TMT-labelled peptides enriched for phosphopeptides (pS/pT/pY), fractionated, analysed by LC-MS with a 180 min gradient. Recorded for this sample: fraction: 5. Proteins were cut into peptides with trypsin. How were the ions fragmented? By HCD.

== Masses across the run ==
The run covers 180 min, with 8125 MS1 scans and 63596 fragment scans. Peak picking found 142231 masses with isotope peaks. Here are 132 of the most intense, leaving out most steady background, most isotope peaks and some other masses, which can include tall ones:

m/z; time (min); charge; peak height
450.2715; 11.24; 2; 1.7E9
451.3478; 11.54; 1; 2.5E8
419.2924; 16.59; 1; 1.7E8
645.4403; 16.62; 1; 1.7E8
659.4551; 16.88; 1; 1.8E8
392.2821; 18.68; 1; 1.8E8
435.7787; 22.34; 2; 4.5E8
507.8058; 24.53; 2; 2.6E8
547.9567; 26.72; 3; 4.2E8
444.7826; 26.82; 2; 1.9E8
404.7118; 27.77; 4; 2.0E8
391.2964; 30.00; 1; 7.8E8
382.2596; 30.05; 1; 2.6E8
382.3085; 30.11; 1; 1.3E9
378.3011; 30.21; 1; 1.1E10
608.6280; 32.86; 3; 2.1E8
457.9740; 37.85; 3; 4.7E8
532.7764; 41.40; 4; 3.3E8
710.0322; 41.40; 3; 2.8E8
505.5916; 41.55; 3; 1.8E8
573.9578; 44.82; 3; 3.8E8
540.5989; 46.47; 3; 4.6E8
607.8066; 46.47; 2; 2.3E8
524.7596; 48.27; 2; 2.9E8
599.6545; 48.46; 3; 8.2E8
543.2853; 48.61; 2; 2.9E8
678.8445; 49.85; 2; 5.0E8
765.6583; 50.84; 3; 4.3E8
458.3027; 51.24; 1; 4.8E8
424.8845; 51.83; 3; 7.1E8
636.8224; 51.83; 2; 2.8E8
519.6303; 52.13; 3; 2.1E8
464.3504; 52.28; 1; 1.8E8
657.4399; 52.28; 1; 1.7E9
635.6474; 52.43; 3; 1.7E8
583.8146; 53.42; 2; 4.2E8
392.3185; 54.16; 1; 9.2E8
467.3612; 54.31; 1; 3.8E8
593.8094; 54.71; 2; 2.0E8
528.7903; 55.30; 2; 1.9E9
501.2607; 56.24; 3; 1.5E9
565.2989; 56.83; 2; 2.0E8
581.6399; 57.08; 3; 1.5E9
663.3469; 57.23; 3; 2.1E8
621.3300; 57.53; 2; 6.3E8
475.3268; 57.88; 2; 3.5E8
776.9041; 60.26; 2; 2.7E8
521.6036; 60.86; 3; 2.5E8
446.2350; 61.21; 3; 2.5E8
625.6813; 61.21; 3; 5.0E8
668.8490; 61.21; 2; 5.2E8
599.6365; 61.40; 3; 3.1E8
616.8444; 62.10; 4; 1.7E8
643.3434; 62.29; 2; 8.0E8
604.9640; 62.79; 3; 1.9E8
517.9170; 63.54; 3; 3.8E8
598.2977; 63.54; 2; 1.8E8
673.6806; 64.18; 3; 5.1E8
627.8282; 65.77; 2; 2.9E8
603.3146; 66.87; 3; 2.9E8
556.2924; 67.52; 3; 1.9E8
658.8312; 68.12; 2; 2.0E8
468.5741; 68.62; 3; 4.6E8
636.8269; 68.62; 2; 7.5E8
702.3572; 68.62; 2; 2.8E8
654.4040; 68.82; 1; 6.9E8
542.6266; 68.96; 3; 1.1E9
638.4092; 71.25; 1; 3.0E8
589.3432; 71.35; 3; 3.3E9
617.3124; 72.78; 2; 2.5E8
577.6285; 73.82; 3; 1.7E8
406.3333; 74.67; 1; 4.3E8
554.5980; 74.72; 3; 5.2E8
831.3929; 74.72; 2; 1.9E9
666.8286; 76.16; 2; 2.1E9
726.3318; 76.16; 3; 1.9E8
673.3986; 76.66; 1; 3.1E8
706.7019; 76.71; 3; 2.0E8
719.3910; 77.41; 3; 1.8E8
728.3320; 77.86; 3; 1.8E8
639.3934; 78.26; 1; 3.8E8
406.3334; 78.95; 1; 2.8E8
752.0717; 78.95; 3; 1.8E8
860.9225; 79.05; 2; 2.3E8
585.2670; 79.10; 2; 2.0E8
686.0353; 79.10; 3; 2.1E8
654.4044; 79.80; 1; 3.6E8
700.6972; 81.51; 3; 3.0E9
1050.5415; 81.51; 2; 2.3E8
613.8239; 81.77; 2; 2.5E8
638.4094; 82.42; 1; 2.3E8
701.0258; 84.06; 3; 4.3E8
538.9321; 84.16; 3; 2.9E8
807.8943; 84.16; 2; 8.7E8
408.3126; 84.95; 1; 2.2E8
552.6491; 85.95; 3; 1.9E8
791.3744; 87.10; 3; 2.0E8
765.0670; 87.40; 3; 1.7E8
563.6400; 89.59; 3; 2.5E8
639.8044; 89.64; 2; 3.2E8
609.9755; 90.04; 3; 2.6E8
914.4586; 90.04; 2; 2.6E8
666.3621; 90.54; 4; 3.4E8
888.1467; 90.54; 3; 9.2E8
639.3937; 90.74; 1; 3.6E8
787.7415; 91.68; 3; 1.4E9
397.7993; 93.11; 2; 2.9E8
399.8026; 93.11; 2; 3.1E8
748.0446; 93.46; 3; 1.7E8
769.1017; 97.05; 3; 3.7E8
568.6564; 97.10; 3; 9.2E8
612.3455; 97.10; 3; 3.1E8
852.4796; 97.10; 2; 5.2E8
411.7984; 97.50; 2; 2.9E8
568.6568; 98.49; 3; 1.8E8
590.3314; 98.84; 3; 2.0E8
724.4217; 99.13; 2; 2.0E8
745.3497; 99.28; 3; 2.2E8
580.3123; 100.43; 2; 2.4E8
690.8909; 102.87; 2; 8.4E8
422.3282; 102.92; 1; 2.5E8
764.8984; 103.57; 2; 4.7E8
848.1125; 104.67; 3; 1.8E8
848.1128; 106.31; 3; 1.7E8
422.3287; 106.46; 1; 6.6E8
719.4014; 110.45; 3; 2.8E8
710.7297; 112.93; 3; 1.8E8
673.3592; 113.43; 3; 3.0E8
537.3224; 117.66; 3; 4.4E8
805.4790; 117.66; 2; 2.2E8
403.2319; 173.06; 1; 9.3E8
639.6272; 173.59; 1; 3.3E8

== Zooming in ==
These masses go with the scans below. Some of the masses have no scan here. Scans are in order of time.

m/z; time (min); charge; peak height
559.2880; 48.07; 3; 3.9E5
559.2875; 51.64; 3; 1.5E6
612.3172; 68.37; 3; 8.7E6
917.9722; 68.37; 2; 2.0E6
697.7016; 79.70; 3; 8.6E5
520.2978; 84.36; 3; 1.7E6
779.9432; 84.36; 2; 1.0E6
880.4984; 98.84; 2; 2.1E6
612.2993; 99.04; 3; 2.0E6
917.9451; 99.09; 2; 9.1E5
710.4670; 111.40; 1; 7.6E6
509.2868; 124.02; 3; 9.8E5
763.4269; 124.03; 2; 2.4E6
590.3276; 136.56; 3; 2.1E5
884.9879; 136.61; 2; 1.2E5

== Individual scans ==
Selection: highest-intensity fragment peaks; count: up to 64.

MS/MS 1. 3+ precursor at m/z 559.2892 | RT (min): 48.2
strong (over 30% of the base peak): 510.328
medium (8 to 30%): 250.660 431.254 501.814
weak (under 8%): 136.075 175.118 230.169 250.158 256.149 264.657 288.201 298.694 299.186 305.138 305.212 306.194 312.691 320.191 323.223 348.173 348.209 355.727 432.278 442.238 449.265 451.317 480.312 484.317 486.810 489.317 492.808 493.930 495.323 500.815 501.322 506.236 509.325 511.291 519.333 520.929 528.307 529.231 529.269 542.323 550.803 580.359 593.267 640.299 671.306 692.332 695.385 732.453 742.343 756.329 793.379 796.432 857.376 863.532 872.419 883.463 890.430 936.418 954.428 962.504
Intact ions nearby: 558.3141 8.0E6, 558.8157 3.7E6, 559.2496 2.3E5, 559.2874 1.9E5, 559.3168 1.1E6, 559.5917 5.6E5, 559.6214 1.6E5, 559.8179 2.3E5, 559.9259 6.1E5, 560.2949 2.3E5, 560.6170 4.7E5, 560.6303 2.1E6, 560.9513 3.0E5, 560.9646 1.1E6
Peptide matches:
1. [TMTpro]-HS[Phospho]LASTDEK[TMTpro] (very likely, 90%)
Identified fragments: [(451.317, "y1 +K[TMTpro]"), (580.359, "y2 +E"), (695.385, "y3 +D"), (796.432, "y4 +T"), (883.463, "y5 +S"), (442.238, "y5²⁺"), (305.138, "b2²⁺ +[TMTpro]-HS[Phospho]"), (511.291, "b2-H3PO4"), (256.149, "b2-H3PO4²⁺"), (312.691, "b3-H3PO4²⁺"), (348.209, "b4-H3PO4²⁺"), (305.212, "cleaved tag")]

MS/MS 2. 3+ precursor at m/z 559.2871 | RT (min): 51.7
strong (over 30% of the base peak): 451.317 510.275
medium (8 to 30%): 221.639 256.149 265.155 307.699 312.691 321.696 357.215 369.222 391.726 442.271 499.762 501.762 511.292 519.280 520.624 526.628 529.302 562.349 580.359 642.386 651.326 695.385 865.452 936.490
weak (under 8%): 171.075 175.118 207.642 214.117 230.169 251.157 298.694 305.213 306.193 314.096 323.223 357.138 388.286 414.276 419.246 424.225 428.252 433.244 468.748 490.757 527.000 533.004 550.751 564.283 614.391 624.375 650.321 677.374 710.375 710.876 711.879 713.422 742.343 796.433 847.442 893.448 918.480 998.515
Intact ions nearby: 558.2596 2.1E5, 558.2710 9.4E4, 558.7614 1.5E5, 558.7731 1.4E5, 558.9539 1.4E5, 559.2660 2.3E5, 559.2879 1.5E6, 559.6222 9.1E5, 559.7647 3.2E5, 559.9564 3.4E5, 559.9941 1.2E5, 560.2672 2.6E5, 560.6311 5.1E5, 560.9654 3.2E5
Same precursor as scan 1, but 3 min later. A modification may sit on another residue here, which would move the fragments between the two sites. The peaks in common include scan 1's y1, y2, y3 and y4.
Peptide matches:
1. [TMTpro]-HSLAS[Phospho]TDEK[TMTpro] (near certain, 99%)
Identified fragments: [(451.317, "y1 +K[TMTpro]"), (580.359, "y2 +E"), (695.385, "y3 +D"), (796.433, "y4 +T"), (442.271, "b1 +[TMTpro]-H"), (221.639, "b1²⁺"), (529.302, "b2 +S"), (265.155, "b2²⁺"), (642.386, "b3 +L"), (321.696, "b3²⁺"), (713.422, "b4 +A"), (357.215, "b4²⁺"), (562.349, "y2-H2O"), (677.374, "y3-H2O"), (865.452, "y5-H3PO4"), (936.490, "y6-H3PO4"), (468.748, "y6-H3PO4²⁺"), (511.292, "b2-H2O"), (256.149, "b2-H2O²⁺"), (624.375, "b3-H2O"), (312.691, "b3-H2O²⁺"), (391.726, "b5-H3PO4²⁺"), (998.515, "b7-H3PO4"), (499.762, "b7-H3PO4²⁺"), (564.283, "b8-H3PO4²⁺"), (414.276, "a1"), (614.391, "a3"), (526.628, "parent-H3PO4³⁺"), (305.213, "cleaved tag")]

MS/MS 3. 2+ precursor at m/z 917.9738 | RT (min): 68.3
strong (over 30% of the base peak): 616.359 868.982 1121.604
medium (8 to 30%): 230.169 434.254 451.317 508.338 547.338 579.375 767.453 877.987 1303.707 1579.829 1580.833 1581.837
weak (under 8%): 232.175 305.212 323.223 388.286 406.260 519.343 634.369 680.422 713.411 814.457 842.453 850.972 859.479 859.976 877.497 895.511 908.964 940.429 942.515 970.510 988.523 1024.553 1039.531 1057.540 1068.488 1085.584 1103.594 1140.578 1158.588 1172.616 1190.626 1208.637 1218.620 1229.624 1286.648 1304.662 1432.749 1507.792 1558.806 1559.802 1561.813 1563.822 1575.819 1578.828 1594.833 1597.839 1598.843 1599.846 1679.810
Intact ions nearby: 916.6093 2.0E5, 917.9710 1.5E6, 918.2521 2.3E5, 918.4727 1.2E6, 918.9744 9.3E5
Peptide matches:
1. [TMTpro]-ELS[Phospho]PEQSTAGK[TMTpro] (near certain, 99%)
Identified fragments: [(451.317, "y1 +K[TMTpro]"), (508.338, "y2 +G"), (579.375, "y3 +A"), (680.422, "y4 +T"), (767.453, "y5 +S"), (895.511, "y6 +Q"), (1024.553, "y7 +E"), (1121.604, "y8 +P"), (434.254, "b1 +[TMTpro]-E"), (547.338, "b2 +L"), (940.429, "b5 +S[Phospho]PE"), (1068.488, "b6 +Q"), (877.497, "y6-H2O"), (1103.594, "y8-H2O"), (1190.626, "y9-H3PO4"), (1303.707, "y10-H3PO4"), (616.359, "b3-H3PO4"), (713.411, "b4-H3PO4"), (842.453, "b5-H3PO4"), (970.510, "b6-H3PO4"), (1057.540, "b7-H3PO4"), (1158.588, "b8-H3PO4"), (1229.624, "b9-H3PO4"), (1286.648, "b10-H3PO4"), (406.260, "a1"), (519.343, "a2"), (868.982, "parent-H3PO4²⁺"), (908.964, "parent-H2O²⁺"), (305.212, "cleaved tag")]

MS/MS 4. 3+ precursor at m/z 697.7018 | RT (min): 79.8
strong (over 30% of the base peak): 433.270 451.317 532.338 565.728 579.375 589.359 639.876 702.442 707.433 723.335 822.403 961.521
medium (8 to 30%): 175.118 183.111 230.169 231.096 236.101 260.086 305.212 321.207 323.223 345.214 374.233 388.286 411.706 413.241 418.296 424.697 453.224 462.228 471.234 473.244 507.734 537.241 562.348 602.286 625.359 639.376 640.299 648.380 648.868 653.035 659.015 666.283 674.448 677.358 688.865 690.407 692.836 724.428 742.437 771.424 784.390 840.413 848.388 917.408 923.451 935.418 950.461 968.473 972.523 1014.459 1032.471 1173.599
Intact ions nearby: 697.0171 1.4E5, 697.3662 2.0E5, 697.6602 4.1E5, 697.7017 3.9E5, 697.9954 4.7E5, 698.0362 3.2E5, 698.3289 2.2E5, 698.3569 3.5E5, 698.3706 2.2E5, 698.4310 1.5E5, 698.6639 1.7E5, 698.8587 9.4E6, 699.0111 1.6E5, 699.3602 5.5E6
Peptide matches:
1. [TMTpro]-S[Phospho]PATVTESNLQQK[TMTpro] (near certain, 98%)
Identified fragments: [(451.317, "y1 +K[TMTpro]"), (579.375, "y2 +Q"), (707.433, "y3 +Q"), (640.299, "b3 +[TMTpro]-S[Phospho]PA"), (840.413, "b5 +TV"), (562.348, "y2-NH3"), (690.407, "y3-NH3"), (723.335, "b4-H2O"), (742.437, "b5-H3PO4"), (822.403, "b5-H2O"), (923.451, "b6-H2O"), (972.523, "b7-H3PO4"), (1173.599, "b9-H3PO4"), (305.212, "cleaved tag")]

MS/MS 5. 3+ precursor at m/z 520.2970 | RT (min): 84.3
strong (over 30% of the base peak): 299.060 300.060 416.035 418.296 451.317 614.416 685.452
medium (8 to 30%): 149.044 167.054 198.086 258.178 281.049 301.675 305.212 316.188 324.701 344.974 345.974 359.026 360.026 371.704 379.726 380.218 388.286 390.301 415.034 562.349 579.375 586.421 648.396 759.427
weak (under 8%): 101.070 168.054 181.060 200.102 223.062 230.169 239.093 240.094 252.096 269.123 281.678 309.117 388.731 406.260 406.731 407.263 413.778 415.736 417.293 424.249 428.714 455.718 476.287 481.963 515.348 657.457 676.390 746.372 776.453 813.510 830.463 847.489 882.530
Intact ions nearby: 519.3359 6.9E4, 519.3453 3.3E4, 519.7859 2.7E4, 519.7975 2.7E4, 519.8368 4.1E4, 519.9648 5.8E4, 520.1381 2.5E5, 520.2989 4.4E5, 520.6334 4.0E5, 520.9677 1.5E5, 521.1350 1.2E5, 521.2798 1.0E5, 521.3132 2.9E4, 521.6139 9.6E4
Peptide matches:
1. [TMTpro]-LPVAQS[Phospho]QK[TMTpro] (near certain, 99%)
Identified fragments: [(451.317, "y1 +K[TMTpro]"), (579.375, "y2 +Q"), (746.372, "y3 +S[Phospho]"), (418.296, "b1 +[TMTpro]-L"), (515.348, "b2 +P"), (614.416, "b3 +V"), (685.452, "b4 +A"), (813.510, "b5 +Q"), (562.349, "y2-NH3"), (281.678, "y2-NH3²⁺"), (648.396, "y3-H3PO4"), (324.701, "y3-H3PO4²⁺"), (776.453, "y4-H3PO4"), (388.731, "y4-H3PO4²⁺"), (428.714, "y4-H2O²⁺"), (847.489, "y5-H3PO4"), (424.249, "y5-H3PO4²⁺"), (882.530, "b6-H3PO4"), (390.301, "a1"), (586.421, "a3"), (657.457, "a4"), (200.102, "internal AQ"), (101.070, "imm(Q)"), (305.212, "cleaved tag")]

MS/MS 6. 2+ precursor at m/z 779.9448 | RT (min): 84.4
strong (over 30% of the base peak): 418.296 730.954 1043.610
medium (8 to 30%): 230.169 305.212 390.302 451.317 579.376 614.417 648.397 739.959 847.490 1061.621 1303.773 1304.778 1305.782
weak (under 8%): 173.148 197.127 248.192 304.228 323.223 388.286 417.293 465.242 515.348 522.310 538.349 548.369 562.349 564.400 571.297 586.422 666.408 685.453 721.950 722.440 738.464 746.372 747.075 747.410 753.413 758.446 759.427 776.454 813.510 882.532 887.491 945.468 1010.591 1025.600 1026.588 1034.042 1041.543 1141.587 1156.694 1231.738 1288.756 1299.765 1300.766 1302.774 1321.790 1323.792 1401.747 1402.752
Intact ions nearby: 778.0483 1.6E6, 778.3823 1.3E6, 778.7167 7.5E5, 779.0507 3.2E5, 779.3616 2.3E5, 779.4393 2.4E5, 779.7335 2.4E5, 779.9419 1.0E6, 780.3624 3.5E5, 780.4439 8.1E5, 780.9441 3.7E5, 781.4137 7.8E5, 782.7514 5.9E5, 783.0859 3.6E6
The same neutral mass as scan 5, at another charge and at about the same time. Recurring here: scan 5's b1, b2, b3, b4, b5, y1, y2 and y3.
Peptide matches:
1. [TMTpro]-LPVAQS[Phospho]QK[TMTpro] (near certain, 99%)
Identified fragments: [(451.317, "y1 +K[TMTpro]"), (579.376, "y2 +Q"), (746.372, "y3 +S[Phospho]"), (945.468, "y5 +AQ"), (1141.587, "y7 +PV"), (571.297, "y7²⁺"), (418.296, "b1 +[TMTpro]-L"), (515.348, "b2 +P"), (614.417, "b3 +V"), (685.453, "b4 +A"), (813.510, "b5 +Q"), (562.349, "y2-NH3"), (648.397, "y3-H3PO4"), (776.454, "y4-H3PO4"), (847.490, "y5-H3PO4"), (1043.610, "y7-H3PO4"), (522.310, "y7-H3PO4²⁺"), (882.532, "b6-H3PO4"), (1010.591, "b7-H3PO4"), (390.302, "a1"), (586.422, "a3"), (730.954, "parent-H3PO4²⁺"), (197.127, "internal PV"), (305.212, "cleaved tag")]

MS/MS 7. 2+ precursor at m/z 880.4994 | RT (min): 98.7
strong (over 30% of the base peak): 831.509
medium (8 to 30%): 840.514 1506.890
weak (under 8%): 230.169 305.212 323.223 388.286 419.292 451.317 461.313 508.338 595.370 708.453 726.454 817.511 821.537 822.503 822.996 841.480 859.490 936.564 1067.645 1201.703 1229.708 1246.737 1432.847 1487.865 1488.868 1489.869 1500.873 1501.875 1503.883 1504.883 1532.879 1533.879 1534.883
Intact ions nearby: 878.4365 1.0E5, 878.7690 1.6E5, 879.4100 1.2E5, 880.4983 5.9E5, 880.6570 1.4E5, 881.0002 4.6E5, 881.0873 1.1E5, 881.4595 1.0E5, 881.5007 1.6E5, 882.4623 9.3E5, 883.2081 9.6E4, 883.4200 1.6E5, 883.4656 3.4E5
Peptide matches:
1. [TMTpro]-RPVS[Phospho]DLLSGK[TMTpro] (near certain, 98%)
Identified fragments: [(451.317, "y1 +K[TMTpro]"), (508.338, "y2 +G"), (595.370, "y3 +S"), (708.453, "y4 +L"), (821.537, "y5 +L"), (936.564, "y6 +D"), (461.313, "b1 +[TMTpro]-R"), (1201.703, "y9-H3PO4"), (726.454, "b4-H3PO4"), (841.480, "b5-H3PO4"), (1067.645, "b7-H3PO4"), (831.509, "parent-H3PO4²⁺"), (305.212, "cleaved tag")]

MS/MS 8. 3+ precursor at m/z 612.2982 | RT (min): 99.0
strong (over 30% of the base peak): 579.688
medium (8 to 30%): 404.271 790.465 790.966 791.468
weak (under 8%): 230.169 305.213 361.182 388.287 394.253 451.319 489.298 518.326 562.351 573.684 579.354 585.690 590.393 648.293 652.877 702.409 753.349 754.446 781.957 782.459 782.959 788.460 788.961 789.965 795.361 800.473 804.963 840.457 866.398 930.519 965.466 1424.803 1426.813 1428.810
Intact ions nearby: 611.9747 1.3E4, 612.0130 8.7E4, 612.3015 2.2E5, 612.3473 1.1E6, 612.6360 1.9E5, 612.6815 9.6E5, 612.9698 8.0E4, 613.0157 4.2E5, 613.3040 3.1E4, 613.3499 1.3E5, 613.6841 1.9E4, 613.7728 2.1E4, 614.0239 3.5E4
Peptide matches:
1. [TMTpro]-TT[Phospho]PSVVAFTADGER (likely, 70%)
2. [TMTpro]-TTPS[Phospho]VVAFTADGER (long shot, 10%)
3. [TMTpro]-T[Phospho]TPSVVAFTADGER (long shot, 10%)
Positional isomers that this scan does not fully resolve.
Identified fragments, assuming the first: [(361.182, "y3 +GER"), (648.293, "y6 +TAD"), (795.361, "y7 +F"), (866.398, "y8 +A"), (965.466, "y9 +V"), (489.298, "b2-H3PO4"), (753.349, "b4-H2O"), (305.213, "cleaved tag")]

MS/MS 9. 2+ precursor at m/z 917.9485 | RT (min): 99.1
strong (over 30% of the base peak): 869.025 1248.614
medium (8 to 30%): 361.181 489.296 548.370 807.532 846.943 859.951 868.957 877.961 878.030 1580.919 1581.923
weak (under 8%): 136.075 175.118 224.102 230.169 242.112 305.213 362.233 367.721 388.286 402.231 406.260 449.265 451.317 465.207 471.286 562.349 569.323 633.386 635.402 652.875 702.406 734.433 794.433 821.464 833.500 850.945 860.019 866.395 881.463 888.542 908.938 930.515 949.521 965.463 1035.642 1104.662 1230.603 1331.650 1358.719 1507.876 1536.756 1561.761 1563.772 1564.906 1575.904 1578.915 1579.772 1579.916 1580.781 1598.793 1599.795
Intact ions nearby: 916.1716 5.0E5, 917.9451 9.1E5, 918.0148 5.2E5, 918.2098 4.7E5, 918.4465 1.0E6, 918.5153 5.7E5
Peptide matches:
1. [TMTpro]-TT[Phospho]PSVVAFTADGER (likely, 65%)
Identified fragments: [(175.118, "y1 +R"), (361.181, "y3 +GE"), (866.395, "y8"), (965.463, "y9 +V"), (1248.614, "y12 +PSV"), (406.260, "b1 +[TMTpro]-T"), (1230.603, "y12-H2O"), (1331.650, "y13-H3PO4"), (489.296, "b2-H3PO4"), (868.957, "parent-H3PO4²⁺"), (908.938, "parent-H2O²⁺"), (305.213, "cleaved tag")]

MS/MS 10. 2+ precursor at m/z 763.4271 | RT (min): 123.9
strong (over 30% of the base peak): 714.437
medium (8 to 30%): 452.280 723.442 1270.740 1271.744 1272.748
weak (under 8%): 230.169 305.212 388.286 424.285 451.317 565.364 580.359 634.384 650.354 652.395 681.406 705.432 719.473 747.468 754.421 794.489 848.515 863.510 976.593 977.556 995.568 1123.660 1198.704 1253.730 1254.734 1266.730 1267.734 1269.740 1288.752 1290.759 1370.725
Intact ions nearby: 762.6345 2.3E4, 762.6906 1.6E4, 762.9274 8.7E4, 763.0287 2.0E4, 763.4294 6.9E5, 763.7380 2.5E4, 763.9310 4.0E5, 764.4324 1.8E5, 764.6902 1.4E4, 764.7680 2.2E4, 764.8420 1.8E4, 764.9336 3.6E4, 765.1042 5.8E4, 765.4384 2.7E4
Peptide matches:
1. [TMTpro]-FLS[Phospho]ITEK[TMTpro] (near certain, 98%)
Identified fragments: [(451.317, "y1 +K[TMTpro]"), (580.359, "y2 +E"), (681.406, "y3 +T"), (794.489, "y4 +I"), (452.280, "b1 +[TMTpro]-F"), (565.364, "b2 +L"), (863.510, "y5-H3PO4"), (976.593, "y6-H3PO4"), (634.384, "b3-H3PO4"), (747.468, "b4-H3PO4"), (848.515, "b5-H3PO4"), (977.556, "b6-H3PO4"), (424.285, "a1"), (714.437, "parent-H3PO4²⁺"), (754.421, "parent-H2O²⁺"), (305.212, "cleaved tag")]

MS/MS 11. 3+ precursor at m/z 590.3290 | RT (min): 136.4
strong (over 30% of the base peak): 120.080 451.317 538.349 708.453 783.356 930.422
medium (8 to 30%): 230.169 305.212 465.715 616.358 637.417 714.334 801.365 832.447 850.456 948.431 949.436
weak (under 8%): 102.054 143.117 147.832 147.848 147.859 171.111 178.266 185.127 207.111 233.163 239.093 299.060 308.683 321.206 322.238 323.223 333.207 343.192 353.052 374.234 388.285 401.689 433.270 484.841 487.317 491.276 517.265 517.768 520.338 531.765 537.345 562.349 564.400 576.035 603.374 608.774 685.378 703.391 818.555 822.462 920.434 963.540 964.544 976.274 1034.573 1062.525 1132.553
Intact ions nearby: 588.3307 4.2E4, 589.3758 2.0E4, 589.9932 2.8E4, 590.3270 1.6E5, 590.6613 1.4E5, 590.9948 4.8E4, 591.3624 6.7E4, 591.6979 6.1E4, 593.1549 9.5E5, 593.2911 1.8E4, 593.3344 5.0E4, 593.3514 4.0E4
Peptide matches:
1. [TMTpro]-S[Phospho]LESFIAVSK[TMTpro] (very likely, 95%)
Identified fragments: [(451.317, "y1 +K[TMTpro]"), (538.349, "y2 +S"), (637.417, "y3 +V"), (708.453, "y4 +A"), (714.334, "b3 +[TMTpro]-S[Phospho]LE"), (801.365, "b4 +S"), (948.431, "b5 +F"), (1132.553, "b7 +IA"), (520.338, "y2-H2O"), (487.317, "b2-H3PO4"), (616.358, "b3-H3PO4"), (703.391, "b4-H3PO4"), (783.356, "b4-H2O"), (850.456, "b5-H3PO4"), (930.422, "b5-H2O"), (963.540, "b6-H3PO4"), (1034.573, "b7-H3PO4"), (920.434, "a5"), (143.117, "internal AV-CO"), (171.111, "internal AV"), (185.127, "internal IA"), (102.054, "imm(E)"), (120.080, "imm(F)"), (305.212, "cleaved tag"), (964.544, "b6-H3PO4 13C")]

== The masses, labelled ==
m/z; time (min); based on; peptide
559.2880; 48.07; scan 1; [TMTpro]-HS[Phospho]LASTDEK[TMTpro]
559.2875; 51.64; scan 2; [TMTpro]-HSLAS[Phospho]TDEK[TMTpro]
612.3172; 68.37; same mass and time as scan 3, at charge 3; [TMTpro]-ELS[Phospho]PEQSTAGK[TMTpro]
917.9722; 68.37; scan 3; [TMTpro]-ELS[Phospho]PEQSTAGK[TMTpro]
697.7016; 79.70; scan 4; [TMTpro]-S[Phospho]PATVTESNLQQK[TMTpro]
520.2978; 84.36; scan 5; [TMTpro]-LPVAQS[Phospho]QK[TMTpro]
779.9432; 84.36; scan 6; [TMTpro]-LPVAQS[Phospho]QK[TMTpro]
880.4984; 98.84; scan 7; [TMTpro]-RPVS[Phospho]DLLSGK[TMTpro]
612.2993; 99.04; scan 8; [TMTpro]-TT[Phospho]PSVVAFTADGER (site uncertain)
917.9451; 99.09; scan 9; [TMTpro]-TT[Phospho]PSVVAFTADGER (uncertain)
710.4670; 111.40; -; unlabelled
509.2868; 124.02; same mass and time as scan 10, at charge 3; [TMTpro]-FLS[Phospho]ITEK[TMTpro]
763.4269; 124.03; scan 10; [TMTpro]-FLS[Phospho]ITEK[TMTpro]
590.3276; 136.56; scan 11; [TMTpro]-S[Phospho]LESFIAVSK[TMTpro]
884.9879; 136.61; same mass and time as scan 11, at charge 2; [TMTpro]-S[Phospho]LESFIAVSK[TMTpro]